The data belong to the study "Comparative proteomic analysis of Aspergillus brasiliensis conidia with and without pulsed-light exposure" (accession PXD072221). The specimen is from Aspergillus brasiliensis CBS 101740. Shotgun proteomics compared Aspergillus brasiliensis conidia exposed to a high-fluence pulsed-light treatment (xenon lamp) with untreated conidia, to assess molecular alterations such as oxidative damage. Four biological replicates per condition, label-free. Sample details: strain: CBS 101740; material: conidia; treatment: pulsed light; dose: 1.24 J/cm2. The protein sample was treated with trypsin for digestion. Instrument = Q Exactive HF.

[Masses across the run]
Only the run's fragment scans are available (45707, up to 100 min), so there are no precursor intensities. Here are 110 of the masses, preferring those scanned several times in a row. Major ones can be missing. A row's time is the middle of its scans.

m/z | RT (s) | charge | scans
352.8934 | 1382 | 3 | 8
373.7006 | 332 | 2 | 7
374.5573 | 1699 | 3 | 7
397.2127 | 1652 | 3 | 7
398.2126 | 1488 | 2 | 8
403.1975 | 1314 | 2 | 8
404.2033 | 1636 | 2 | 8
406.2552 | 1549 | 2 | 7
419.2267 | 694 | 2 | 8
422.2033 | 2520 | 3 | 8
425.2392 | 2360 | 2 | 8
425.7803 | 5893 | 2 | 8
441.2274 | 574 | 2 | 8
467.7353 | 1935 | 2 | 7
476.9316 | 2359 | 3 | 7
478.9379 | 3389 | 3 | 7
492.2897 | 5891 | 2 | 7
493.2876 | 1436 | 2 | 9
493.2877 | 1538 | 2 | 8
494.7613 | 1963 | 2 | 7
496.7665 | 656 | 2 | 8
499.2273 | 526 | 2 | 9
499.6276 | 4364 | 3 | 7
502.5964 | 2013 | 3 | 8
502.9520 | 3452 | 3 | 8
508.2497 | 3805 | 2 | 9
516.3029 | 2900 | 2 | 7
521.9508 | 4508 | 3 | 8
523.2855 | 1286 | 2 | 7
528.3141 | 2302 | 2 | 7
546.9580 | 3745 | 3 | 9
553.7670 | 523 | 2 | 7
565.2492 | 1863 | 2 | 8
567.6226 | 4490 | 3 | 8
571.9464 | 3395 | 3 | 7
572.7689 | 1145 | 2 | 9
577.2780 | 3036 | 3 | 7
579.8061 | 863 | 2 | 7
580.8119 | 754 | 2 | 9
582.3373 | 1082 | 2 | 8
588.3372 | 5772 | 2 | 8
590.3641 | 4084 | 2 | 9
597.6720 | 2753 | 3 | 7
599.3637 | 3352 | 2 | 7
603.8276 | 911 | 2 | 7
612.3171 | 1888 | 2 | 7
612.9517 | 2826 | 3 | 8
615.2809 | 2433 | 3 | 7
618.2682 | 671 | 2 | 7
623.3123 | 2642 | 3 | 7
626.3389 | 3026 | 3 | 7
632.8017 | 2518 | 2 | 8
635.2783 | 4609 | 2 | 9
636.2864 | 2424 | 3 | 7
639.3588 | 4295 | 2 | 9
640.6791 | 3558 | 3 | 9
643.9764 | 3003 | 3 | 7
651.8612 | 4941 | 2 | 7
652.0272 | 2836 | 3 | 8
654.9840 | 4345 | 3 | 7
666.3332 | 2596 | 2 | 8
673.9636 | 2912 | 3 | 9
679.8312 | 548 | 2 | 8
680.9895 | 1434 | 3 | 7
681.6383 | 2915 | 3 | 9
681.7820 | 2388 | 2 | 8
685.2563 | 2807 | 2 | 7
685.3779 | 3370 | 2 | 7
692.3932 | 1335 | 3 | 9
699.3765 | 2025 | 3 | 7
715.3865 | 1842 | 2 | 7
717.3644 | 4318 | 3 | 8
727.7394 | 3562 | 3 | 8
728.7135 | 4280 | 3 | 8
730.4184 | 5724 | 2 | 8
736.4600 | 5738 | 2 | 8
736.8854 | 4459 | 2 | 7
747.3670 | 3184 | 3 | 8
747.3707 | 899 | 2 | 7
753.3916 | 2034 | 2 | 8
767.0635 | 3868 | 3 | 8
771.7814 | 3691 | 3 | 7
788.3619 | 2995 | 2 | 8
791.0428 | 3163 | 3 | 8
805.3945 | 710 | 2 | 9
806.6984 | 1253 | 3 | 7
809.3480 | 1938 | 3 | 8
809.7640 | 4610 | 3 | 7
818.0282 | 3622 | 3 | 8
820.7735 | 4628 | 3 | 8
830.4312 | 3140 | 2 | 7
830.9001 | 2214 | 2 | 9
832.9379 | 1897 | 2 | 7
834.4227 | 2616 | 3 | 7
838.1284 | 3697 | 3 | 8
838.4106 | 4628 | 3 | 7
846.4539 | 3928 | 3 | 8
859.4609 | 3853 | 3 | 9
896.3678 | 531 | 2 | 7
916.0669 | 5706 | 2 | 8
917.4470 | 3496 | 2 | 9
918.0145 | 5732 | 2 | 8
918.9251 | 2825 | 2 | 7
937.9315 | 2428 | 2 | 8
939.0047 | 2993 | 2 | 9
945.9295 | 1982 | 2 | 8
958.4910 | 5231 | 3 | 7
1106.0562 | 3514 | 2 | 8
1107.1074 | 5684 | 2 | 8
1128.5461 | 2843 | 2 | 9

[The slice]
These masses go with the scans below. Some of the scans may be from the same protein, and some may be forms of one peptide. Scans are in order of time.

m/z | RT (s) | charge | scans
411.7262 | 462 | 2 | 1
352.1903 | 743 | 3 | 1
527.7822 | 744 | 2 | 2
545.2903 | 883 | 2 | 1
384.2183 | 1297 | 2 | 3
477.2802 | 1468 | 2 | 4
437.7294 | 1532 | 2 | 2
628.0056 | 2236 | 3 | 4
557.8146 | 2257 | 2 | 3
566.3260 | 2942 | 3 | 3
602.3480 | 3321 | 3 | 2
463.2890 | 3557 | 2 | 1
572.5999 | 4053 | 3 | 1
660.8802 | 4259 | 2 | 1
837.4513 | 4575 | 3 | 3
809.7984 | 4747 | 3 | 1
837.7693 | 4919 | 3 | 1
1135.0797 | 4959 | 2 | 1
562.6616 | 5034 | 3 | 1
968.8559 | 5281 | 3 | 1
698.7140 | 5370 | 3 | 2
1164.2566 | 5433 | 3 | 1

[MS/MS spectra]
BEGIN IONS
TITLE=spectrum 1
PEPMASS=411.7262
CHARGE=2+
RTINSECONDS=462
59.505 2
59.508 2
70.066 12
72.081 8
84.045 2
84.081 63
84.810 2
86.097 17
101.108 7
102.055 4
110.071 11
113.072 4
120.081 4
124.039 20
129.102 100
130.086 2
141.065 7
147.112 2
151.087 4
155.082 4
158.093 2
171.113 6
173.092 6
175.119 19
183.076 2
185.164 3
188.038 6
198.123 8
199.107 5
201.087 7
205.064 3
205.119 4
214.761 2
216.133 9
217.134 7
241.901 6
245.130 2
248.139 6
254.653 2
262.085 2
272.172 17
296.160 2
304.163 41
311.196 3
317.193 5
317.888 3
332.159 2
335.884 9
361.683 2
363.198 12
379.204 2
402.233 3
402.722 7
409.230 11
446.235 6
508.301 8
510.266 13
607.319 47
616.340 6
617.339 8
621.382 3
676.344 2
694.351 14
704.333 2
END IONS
Fragment annotation: Imm-P at 70.07; Imm-K-NH3 at 84.08; a_1+ at 101.11; Imm-F at 120.08; y_1-NH3+ at 158.09; y_1+ at 175.12; b_2-H2O+ at 198.12; b_2-NH3+ at 199.11; b_2+ at 216.13; b_3-NH3+ at 296.16; y_5++ at 304.16; SPF internal at 332.16; y_3+ at 363.20; precursor-H2O++ at 402.72; y_4+ at 510.27; y_5+ at 607.32; y_6-H2O+ at 676.34; y_6+ at 694.35
Call: KSPFSTR
Probability correct: 98%
Further peaks fit a co-eluting peptide: GM(+15.99)GIEAAR, charge 2, m/z 410.70; its peaks: b_2+ at 205.06; b_3+ at 262.09; y_3+ at 317.19; y_4+ at 446.24; y_6+ at 616.34

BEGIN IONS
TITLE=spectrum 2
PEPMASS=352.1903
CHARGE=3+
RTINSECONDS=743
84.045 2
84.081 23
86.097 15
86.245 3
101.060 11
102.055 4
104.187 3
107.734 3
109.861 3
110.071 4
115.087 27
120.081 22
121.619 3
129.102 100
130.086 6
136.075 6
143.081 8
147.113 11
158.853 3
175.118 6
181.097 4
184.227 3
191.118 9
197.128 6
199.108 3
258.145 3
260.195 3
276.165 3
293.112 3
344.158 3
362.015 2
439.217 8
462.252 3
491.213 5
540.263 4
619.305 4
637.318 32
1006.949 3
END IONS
Fragment annotation: Imm-E-H2O at 84.05; Imm-K-NH3 at 84.08; Imm-E at 102.06; a_2+ at 115.09; Imm-F at 120.08; y_1-H2O+ at 129.10; y_1-NH3+ at 130.09; Imm-Y at 136.08; b_2+ at 143.08; y_1+ at 147.11; y_2-H2O+ at 258.15; y_3+ at 439.22; PTYE internal at 491.21; y_4+ at 540.26; y_5-H2O+ at 619.31; y_5+ at 637.32
Call: AAFKPTYEK
Probability correct: 99%

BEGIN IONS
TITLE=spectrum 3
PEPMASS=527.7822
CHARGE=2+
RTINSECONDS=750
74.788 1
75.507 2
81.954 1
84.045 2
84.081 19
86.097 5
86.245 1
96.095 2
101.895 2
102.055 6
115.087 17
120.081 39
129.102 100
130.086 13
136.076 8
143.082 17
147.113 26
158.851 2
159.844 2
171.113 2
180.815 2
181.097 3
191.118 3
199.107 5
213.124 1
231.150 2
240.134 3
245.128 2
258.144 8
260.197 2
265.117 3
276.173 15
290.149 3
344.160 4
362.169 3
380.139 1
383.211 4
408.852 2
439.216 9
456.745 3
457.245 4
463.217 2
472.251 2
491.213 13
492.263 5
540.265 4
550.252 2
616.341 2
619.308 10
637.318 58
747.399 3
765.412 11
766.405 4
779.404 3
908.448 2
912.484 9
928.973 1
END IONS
The same neutral mass as scan 2, at another charge and at about the same time. The peaks in common include scan 2's b_2+, y_1+, y_3+, y_4+ and y_5+.
Fragment annotation: Imm-E-H2O at 84.05; Imm-K-NH3 at 84.08; Imm-E at 102.06; a_2+ at 115.09; Imm-F at 120.08; y_1-H2O+ at 129.10; y_1-NH3+ at 130.09; Imm-Y at 136.08; b_2+ at 143.08; y_1+ at 147.11; PT-CO internal at 171.11; PT-H2O internal at 181.10; PT internal at 199.11; y_2-H2O+ at 258.14; TY internal at 265.12; FK internal at 276.17; b_3+ at 290.15; PTY-H2O internal at 344.16; PTY internal at 362.17; y_6++ at 383.21; y_3+ at 439.22; y_7++ at 456.75; PTYE internal at 491.21; y_8++ at 492.26; y_4+ at 540.27; b_6+ at 616.34; y_5-H2O+ at 619.31; y_5+ at 637.32; y_6-H2O+ at 747.40; y_6+ at 765.41; b_7+ at 779.40; b_8+ at 908.45; y_7+ at 912.48
Call: AAFKPTYEK
Probability correct: 99%

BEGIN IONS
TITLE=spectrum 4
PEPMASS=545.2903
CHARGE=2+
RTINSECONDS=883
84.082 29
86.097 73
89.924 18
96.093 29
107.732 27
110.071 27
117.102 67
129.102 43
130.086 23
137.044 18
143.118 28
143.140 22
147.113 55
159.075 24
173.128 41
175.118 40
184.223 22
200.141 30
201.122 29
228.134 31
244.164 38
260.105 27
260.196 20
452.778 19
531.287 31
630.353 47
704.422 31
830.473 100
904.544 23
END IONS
Fragment annotation: Imm-K-NH3 at 84.08; Imm-L/I at 86.10; y_1-H2O+ at 129.10; y_1-NH3+ at 130.09; y_1+ at 147.11; y_2-H2O+ at 200.14; y_2-NH3+ at 201.12; b_2+ at 260.11; y_5+ at 531.29; y_6+ at 630.35; y_8+ at 830.47
Call: VC(+57.02)SIVQGQAK
Probability correct: 85%

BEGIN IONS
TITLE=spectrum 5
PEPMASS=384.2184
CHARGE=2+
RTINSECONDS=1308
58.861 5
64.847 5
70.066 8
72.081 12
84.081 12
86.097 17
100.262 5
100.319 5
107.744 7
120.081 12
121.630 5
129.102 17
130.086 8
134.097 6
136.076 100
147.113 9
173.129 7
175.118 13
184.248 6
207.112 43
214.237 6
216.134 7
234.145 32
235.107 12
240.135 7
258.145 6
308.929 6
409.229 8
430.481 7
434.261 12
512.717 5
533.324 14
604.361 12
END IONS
Fragment annotation: Imm-V at 72.08; Imm-K-NH3 at 84.08; Imm-L/I at 86.10; y_1-H2O+ at 129.10; y_1-NH3+ at 130.09; Imm-Y at 136.08; y_1+ at 147.11; a_2+ at 207.11; y_2-H2O+ at 216.13; y_2+ at 234.15; b_2+ at 235.11; AVS-H2O internal at 240.14; AVS internal at 258.15; y_4+ at 434.26; y_5+ at 533.32; y_6+ at 604.36
Call: YAVSISK
Probability correct: 99%

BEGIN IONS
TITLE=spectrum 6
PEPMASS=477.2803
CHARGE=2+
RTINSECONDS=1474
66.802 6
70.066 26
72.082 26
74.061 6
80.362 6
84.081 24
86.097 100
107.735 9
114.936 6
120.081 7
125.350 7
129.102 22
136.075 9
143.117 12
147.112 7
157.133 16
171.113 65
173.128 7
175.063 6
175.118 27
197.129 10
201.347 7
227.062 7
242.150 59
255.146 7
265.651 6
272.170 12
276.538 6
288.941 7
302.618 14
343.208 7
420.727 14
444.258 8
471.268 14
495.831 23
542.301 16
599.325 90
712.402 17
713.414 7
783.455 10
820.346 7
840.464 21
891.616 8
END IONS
Fragment annotation: Imm-P at 70.07; Imm-L/I at 86.10; a_2+ at 143.12; b_2+ at 171.11; y_1+ at 175.12; b_3+ at 242.15; y_2-NH3+ at 255.15; y_2+ at 272.17; y_3+ at 343.21; y_4+ at 471.27; y_5+ at 542.30; y_6+ at 599.33; y_7+ at 712.40; y_8+ at 783.46; y_9+ at 840.46
Call: LGALGAQAPR
Probability correct: 99%

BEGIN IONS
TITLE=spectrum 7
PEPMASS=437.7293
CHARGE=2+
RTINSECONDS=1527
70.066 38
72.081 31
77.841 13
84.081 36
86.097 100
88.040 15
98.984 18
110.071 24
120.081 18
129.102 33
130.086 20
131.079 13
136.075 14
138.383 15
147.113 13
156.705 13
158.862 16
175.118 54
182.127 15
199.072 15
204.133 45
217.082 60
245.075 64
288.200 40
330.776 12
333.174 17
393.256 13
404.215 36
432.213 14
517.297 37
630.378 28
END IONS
Fragment annotation: Imm-K-NH3 at 84.08; Imm-L/I at 86.10; a_1+ at 88.04; y_1-H2O+ at 129.10; y_1-NH3+ at 130.09; y_1+ at 147.11; y_2+ at 204.13; a_2+ at 217.08; b_2+ at 245.08; y_3+ at 333.17; y_4+ at 404.22; y_5+ at 517.30; y_6+ at 630.38
Call: DELLAEGK
Probability correct: 99%

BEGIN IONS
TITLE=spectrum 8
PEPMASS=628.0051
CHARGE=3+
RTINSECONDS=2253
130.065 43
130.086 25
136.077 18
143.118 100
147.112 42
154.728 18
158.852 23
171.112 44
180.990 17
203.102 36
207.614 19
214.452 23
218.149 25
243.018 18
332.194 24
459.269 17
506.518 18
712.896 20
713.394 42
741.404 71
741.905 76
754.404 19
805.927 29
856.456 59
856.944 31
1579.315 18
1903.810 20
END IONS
Fragment annotation: y_1-NH3+ at 130.09; a_2+ at 143.12; y_1+ at 147.11; b_2+ at 171.11; y_2+ at 218.15; y_3+ at 332.19; y_13++ at 712.90; y_14++ at 741.40; y_14++ isotope at 741.91; y_15++ at 805.93; y_16++ at 856.46
Call: AVTEGPAAVREQLEVNAK
Probability correct: 90%

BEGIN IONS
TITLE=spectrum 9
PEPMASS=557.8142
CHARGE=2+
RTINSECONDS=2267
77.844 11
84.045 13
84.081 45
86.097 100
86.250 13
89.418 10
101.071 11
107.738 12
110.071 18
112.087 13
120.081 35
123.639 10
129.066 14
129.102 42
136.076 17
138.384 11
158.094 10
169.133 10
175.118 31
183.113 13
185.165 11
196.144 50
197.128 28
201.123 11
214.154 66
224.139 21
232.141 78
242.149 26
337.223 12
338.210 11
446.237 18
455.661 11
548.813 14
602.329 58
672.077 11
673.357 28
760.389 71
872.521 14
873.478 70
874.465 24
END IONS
Fragment annotation: Imm-Q-NH3 at 84.05; Imm-L/I at 86.10; a_1+ at 101.07; Imm-R-NH3 at 112.09; AG internal at 129.07; y_1-NH3+ at 158.09; y_1+ at 175.12; LS-H2O internal at 183.11; LS internal at 201.12; a_2+ at 214.15; b_2-H2O+ at 224.14; y_2+ at 232.14; b_2+ at 242.15; b_3-H2O+ at 337.22; b_3-NH3+ at 338.21; y_4+ at 446.24; precursor-H2O++ at 548.81; y_6+ at 602.33; y_7+ at 673.36; y_8+ at 760.39; y_9+ at 873.48
Call: QILSAGVVDGR
Probability correct: 99%

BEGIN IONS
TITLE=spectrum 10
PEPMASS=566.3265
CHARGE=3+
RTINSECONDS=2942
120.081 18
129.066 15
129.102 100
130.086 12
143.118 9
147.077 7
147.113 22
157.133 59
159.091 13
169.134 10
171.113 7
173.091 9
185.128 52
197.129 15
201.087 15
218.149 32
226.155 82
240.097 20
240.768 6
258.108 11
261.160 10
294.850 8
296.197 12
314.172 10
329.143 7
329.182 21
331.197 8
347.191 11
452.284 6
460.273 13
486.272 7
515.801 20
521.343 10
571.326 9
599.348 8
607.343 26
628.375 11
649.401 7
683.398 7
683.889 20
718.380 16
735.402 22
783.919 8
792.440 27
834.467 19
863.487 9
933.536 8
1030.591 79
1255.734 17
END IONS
Fragment annotation: Imm-F at 120.08; y_1-H2O+ at 129.10; y_1-NH3+ at 130.09; y_1+ at 147.11; a_2+ at 157.13; PV-CO internal at 169.13; AE-CO internal at 173.09; b_2+ at 185.13; PV internal at 197.13; AE internal at 201.09; y_2+ at 218.15; PK internal at 226.16; EQ-H2O internal at 240.10; EQ internal at 258.11; FL internal at 261.16; PVV internal at 296.20; b_3+ at 314.17; AEQ internal at 329.14; y_3-H2O+ at 329.18; y_3+ at 347.19; y_4+ at 460.27; y_9++ at 515.80; PKPVV internal at 521.34; y_10-NH3++ at 571.33; y_5+ at 607.34; y_11++ at 628.38; PKPVVQ internal at 649.40; y_12-H2O++ at 683.40; y_12-NH3++ at 683.89; y_6-NH3+ at 718.38; y_6+ at 735.40; y_14-NH3++ at 783.92; y_14++ at 792.44; y_7+ at 834.47; b_8+ at 863.49; y_8+ at 933.54; y_9+ at 1030.59; y_11+ at 1255.73
Call: LAEQPKPVVQFLEAK
Probability correct: 99%

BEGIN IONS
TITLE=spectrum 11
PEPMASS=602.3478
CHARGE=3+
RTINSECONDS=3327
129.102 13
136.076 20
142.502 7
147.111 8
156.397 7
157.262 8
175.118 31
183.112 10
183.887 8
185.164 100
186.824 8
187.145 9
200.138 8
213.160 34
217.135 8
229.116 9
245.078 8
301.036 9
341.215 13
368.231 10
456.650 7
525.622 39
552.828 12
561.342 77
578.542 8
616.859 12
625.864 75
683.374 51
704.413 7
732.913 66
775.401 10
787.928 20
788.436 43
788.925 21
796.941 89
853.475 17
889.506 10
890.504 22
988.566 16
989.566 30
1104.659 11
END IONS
Fragment annotation: y_1+ at 175.12; a_2+ at 185.16; b_2+ at 213.16; DE internal at 245.08; b_3+ at 341.22; y_3-NH3+ at 368.23; y_10-NH3++ at 552.83; y_10++ at 561.34; y_11-H2O++ at 616.86; y_11++ at 625.86; y_12++ at 683.37; y_13++ at 732.91; y_14-H2O++ at 787.93; y_14-NH3++ at 788.44; y_14++ at 796.94; y_15++ at 853.48; y_10-NH3+ at 1104.66
Call: VIQVDEPALREGLPLR
Probability correct: 90%

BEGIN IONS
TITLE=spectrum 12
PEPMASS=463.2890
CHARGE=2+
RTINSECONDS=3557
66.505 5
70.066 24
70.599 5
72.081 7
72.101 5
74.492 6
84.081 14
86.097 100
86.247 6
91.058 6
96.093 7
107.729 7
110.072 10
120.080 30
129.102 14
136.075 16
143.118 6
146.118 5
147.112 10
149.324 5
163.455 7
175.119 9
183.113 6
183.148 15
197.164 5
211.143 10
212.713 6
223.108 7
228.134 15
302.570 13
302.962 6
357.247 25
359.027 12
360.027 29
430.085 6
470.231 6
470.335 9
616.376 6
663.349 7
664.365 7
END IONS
Fragment annotation: Imm-P at 70.07; Imm-K-NH3 at 84.08; Imm-L/I at 86.10; y_1-H2O+ at 129.10; y_1+ at 147.11; b_2+ at 228.13; y_3+ at 357.25; y_4+ at 470.34
Call: LNLDIPLK
Probability correct: 95%

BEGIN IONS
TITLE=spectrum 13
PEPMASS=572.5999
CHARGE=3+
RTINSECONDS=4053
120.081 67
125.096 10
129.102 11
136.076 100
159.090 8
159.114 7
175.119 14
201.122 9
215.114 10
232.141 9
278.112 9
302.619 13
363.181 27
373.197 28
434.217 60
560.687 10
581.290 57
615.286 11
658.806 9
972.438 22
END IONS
Fragment annotation: Imm-F at 120.08; Imm-Y at 136.08; y_1+ at 175.12; SL internal at 201.12; y_2-NH3+ at 215.11; y_2+ at 232.14; b_2+ at 278.11; y_3+ at 363.18; y_4+ at 434.22; y_5+ at 581.29; b_5+ at 615.29; b_8+ at 972.44
Call: YNLHSLDEYFAMGR
Probability correct: 99%

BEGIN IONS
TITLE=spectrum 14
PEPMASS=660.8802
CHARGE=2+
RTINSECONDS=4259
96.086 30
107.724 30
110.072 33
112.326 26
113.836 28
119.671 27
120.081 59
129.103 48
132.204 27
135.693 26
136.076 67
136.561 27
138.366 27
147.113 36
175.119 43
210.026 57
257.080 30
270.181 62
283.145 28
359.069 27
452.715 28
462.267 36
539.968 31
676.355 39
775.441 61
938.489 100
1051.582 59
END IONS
Fragment annotation: Imm-Y at 136.08; y_1+ at 175.12; b_3+ at 270.18; y_4+ at 462.27; y_6+ at 676.36; y_7+ at 775.44; y_8+ at 938.49; y_9+ at 1051.58
Call: LGVLYVVDSVTR
Probability correct: 99%

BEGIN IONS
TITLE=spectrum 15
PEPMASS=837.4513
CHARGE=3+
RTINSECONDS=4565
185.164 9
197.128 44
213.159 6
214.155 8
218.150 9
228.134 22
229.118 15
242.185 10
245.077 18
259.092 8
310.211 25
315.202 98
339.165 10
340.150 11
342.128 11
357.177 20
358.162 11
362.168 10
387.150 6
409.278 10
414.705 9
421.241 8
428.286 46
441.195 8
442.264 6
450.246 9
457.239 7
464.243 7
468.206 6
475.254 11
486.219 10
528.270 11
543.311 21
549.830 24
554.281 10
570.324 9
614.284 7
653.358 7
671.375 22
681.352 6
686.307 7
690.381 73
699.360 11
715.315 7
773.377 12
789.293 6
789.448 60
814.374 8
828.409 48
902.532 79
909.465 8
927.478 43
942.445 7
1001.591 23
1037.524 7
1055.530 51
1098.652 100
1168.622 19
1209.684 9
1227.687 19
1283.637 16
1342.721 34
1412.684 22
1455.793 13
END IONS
Fragment annotation: VL-CO internal at 185.16; PV internal at 197.13; VL internal at 213.16; y_2+ at 218.15; VQ internal at 228.13; EV internal at 229.12; b_2+ at 242.19; DE internal at 245.08; EE internal at 259.09; PVL internal at 310.21; y_3+ at 315.20; EVQ-H2O internal at 339.17; EEV-H2O internal at 340.15; DEP internal at 342.13; EVQ internal at 357.18; EEV internal at 358.16; VFD internal at 362.17; GAEE internal at 387.15; PVLV internal at 409.28; b_8++ at 414.71; y_4+ at 428.29; DEPV internal at 441.20; b_4+ at 442.26; b_9++ at 464.24; LVFD internal at 475.25; EEVQ internal at 486.22; b_10++ at 528.27; y_5+ at 543.31; y_10++ at 549.83; b_6+ at 570.32; a_7+ at 671.38; b_7-H2O+ at 681.35; y_6+ at 690.38; b_7+ at 699.36; y_7+ at 789.45; b_8+ at 828.41; y_8+ at 902.53; b_9-H2O+ at 909.47; b_9+ at 927.48; y_9+ at 1001.59; b_10-H2O+ at 1037.52; b_10+ at 1055.53; y_10+ at 1098.65; b_11+ at 1168.62; y_11-H2O+ at 1209.68; y_11+ at 1227.69; b_12+ at 1283.64; y_12+ at 1342.72; b_13+ at 1412.68; y_13+ at 1455.79
Call: LKEAGAEEVQIDEPVLVFDLPAK
Probability correct: 99%

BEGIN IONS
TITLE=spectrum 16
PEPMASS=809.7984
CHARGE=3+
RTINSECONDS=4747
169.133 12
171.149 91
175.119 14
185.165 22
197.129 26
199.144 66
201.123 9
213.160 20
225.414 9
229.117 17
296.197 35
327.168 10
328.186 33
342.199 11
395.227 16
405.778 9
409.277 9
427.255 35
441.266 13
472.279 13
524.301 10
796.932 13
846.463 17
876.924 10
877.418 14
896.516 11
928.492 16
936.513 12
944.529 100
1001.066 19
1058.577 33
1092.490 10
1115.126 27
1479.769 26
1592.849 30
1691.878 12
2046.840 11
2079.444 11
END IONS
Fragment annotation: PV-CO internal at 169.13; a_2+ at 171.15; VL-CO internal at 185.17; PV internal at 197.13; b_2+ at 199.14; LD-CO internal at 201.12; VL internal at 213.16; LD internal at 229.12; PVV internal at 296.20; VLD internal at 328.19; LDL internal at 342.20; y_3+ at 395.23; LPVV internal at 409.28; b_4+ at 427.26; VLDL internal at 441.27; y_14++ at 796.93; y_15++ at 846.46; b_17++ at 896.52; y_17++ at 944.53; y_18++ at 1001.07; y_19++ at 1058.58; y_20++ at 1115.13; y_13+ at 1479.77; y_14+ at 1592.85
Call: VVLDLPVVITTASRPETIQFTK
Probability correct: 90%

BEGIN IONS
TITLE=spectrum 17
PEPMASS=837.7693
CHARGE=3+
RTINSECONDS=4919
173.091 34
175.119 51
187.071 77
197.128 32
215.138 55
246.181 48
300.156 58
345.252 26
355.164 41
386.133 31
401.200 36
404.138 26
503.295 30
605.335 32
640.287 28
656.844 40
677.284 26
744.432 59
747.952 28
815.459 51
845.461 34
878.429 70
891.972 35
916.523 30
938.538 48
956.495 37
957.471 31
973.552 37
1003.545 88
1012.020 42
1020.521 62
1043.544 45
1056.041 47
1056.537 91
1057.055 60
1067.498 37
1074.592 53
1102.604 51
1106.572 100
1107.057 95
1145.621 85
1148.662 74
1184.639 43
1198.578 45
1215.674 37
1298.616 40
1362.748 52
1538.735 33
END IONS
Fragment annotation: b_2+ at 187.07; y_2+ at 246.18; b_3+ at 300.16; y_3+ at 345.25; b_4+ at 401.20; b_11-NH3++ at 640.29; y_7+ at 845.46; y_14++ at 891.97; y_15++ at 956.50; y_8+ at 973.55; y_16-NH3++ at 1012.02; y_16++ at 1020.52; y_17++ at 1056.04; y_17++ isotope at 1056.54; y_9+ at 1102.60; y_18++ at 1106.57; y_10+ at 1215.67; y_11+ at 1362.75; b_13+ at 1538.74
Call: GEITAQEYEKFIEKEIEEVVK
Probability correct: 99%

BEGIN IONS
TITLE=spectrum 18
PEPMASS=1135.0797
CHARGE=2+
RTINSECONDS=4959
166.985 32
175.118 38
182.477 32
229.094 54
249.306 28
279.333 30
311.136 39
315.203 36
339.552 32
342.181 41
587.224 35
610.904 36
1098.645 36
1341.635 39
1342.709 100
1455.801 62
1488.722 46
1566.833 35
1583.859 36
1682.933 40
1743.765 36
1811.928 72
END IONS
Against scan 15, this peptide measures about 241.19 Da lighter. The peaks in common include scan 15's y_3+, y_10+, y_12+ and y_13+. Shifted by that mass: that scan's b_8+ to 587.22 (b_6+ here).
Fragment annotation: b_4-H2O+ at 311.14; y_3+ at 315.20; b_6+ at 587.22; y_10+ at 1098.65; y_12+ at 1342.71; y_13+ at 1455.80; y_14-NH3+ at 1566.83; y_14+ at 1583.86; y_15+ at 1682.93
Call: EAGAEEVQIDEPVLVFDLPAK
Probability correct: 90%

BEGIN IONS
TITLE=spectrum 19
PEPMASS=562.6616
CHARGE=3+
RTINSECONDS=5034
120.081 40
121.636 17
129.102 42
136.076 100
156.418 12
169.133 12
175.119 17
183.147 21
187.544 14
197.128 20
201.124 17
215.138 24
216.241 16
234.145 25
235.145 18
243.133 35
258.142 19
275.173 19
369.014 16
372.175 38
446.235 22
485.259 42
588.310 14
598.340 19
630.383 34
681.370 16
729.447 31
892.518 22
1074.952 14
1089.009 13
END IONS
Fragment annotation: y_1-H2O+ at 129.10; Imm-Y at 136.08; PV-CO internal at 169.13; PV internal at 197.13; a_2+ at 215.14; b_2+ at 243.13; y_2-NH3+ at 258.14; y_2+ at 275.17; b_3+ at 372.18; b_4+ at 485.26; b_5+ at 598.34; y_5+ at 630.38; y_6+ at 729.45; y_7+ at 892.52
Call: IEELLPVYVELLQK
Probability correct: 99%

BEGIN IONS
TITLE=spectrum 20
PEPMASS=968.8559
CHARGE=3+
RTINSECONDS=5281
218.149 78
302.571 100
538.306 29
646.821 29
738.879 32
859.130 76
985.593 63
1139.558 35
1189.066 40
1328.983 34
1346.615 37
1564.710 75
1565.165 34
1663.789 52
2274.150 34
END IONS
Fragment annotation: y_2+ at 218.15; y_22+++ at 859.13; y_9+ at 985.59; b_11+ at 1346.62; b_14+ at 1663.79
Call: TLDPEVRDWFSFAVQKLDEVVVIAK
Probability correct: 60%

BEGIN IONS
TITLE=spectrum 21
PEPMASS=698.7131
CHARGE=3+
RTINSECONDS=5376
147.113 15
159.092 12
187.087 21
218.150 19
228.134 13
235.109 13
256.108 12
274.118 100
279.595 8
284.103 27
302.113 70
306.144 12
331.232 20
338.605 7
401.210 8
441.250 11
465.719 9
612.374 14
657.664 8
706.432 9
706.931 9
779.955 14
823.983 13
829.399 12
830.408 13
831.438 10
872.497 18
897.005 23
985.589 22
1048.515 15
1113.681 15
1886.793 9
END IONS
Fragment annotation: y_1+ at 147.11; Imm-W at 159.09; y_2+ at 218.15; VQ internal at 228.13; FS internal at 235.11; a_2+ at 274.12; b_2-H2O+ at 284.10; b_2+ at 302.11; SFA internal at 306.14; y_3+ at 331.23; y_11-H2O++ at 612.37; y_13++ at 706.43; y_13++ isotope at 706.93; y_14++ at 779.96; y_8+ at 872.50; y_16++ at 897.01; y_9+ at 985.59; y_10+ at 1113.68
Call: DWFSFAVQKLDEVVVIAK
Probability correct: 99%

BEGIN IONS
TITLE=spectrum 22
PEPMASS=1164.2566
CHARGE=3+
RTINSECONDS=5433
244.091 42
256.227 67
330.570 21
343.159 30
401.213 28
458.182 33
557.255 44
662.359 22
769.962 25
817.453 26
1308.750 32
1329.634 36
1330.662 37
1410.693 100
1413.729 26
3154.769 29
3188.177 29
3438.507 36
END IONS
Fragment annotation: b_3+ at 244.09; b_4+ at 343.16; y_3+ at 401.21; b_5+ at 458.18; b_6+ at 557.26; y_7+ at 817.45; y_11+ at 1308.75; b_25++ at 1410.69
Call: DAGVDVIPSNDFAFYDQVLDHIQLFGVIPER at M+1
Probability correct: 90%

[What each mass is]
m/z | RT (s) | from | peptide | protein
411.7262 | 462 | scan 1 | KSPFSTR | 5-methyltetrahydropteroyltriglutamate--homocysteine S-methyltransferase (A0A1L9UI03)
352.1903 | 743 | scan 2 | AAFKPTYEK | 5-methyltetrahydropteroyltriglutamate--homocysteine S-methyltransferase (A0A1L9UI03)
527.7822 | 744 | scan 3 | AAFKPTYEK | 5-methyltetrahydropteroyltriglutamate--homocysteine S-methyltransferase (A0A1L9UI03)
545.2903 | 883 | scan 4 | VC(+57.02)SIVQGQAK | Enoyl reductase (ER) domain-containing protein (A0A1L9UZX6)
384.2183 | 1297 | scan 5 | YAVSISK | 5-methyltetrahydropteroyltriglutamate--homocysteine S-methyltransferase (A0A1L9UI03)
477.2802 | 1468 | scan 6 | LGALGAQAPR | 5-methyltetrahydropteroyltriglutamate--homocysteine S-methyltransferase (A0A1L9UI03)
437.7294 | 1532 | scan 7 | DELLAEGK | 5-methyltetrahydropteroyltriglutamate--homocysteine S-methyltransferase (A0A1L9UI03)
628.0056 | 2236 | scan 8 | AVTEGPAAVREQLEVNAK | 5-methyltetrahydropteroyltriglutamate--homocysteine S-methyltransferase (A0A1L9UI03)
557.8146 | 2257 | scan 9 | QILSAGVVDGR | 5-methyltetrahydropteroyltriglutamate--homocysteine S-methyltransferase (A0A1L9UI03)
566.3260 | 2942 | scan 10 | LAEQPKPVVQFLEAK | 5-methyltetrahydropteroyltriglutamate--homocysteine S-methyltransferase (A0A1L9UI03)
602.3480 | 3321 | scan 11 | VIQVDEPALREGLPLR | 5-methyltetrahydropteroyltriglutamate--homocysteine S-methyltransferase (A0A1L9UI03)
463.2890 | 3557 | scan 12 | LNLDIPLK | Enoyl reductase (ER) domain-containing protein (A0A1L9UZX6)
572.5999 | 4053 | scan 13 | YNLHSLDEYFAMGR | 5-methyltetrahydropteroyltriglutamate--homocysteine S-methyltransferase (A0A1L9UI03)
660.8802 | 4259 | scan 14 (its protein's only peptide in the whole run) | LGVLYVVDSVTR | CID domain-containing protein (A0A1L9UCK1) (rests on one peptide)
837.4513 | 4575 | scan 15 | LKEAGAEEVQIDEPVLVFDLPAK | 5-methyltetrahydropteroyltriglutamate--homocysteine S-methyltransferase (A0A1L9UI03)
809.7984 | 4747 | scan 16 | VVLDLPVVITTASRPETIQFTK | Enoyl reductase (ER) domain-containing protein (A0A1L9UZX6)
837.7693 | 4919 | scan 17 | GEITAQEYEKFIEKEIEEVVK | 5-methyltetrahydropteroyltriglutamate--homocysteine S-methyltransferase (A0A1L9UI03)
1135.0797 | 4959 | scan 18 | EAGAEEVQIDEPVLVFDLPAK | 5-methyltetrahydropteroyltriglutamate--homocysteine S-methyltransferase (A0A1L9UI03)
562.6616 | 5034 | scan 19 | IEELLPVYVELLQK | 5-methyltetrahydropteroyltriglutamate--homocysteine S-methyltransferase (A0A1L9UI03)
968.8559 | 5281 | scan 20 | TLDPEVRDWFSFAVQKLDEVVVIAK (uncertain) | 5-methyltetrahydropteroyltriglutamate--homocysteine S-methyltransferase (A0A1L9UI03), if the peptide is right
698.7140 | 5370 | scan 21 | DWFSFAVQKLDEVVVIAK | 5-methyltetrahydropteroyltriglutamate--homocysteine S-methyltransferase (A0A1L9UI03)
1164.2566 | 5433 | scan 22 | DAGVDVIPSNDFAFYDQVLDHIQLFGVIPER at M+1 | 5-methyltetrahydropteroyltriglutamate--homocysteine S-methyltransferase (A0A1L9UI03)

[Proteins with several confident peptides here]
- Scans 1, 2, 3, 5, 6, 7, 8, 9, 10, 11, 13, 15, 17, 18, 19, 21 and 22: 16 peptides of 5-methyltetrahydropteroyltriglutamate--homocysteine S-methyltransferase (ASPBRDRAFT_31046, A0A1L9UI03). These scans cover residues 33-40, 52-82, 86-99, 142-156, 190-226, 229-247, 295-305, 358-393, 424-430, 467-487, 556-562 and 612-627 of its 774 residues. Scan 20 may belong here too.
- Scans 4, 12 and 16: 3 peptides of Enoyl reductase (ER) domain-containing protein (ASPBRDRAFT_60884, A0A1L9UZX6). These scans cover residues 175-196, 217-224 and 249-258 of its 350 residues.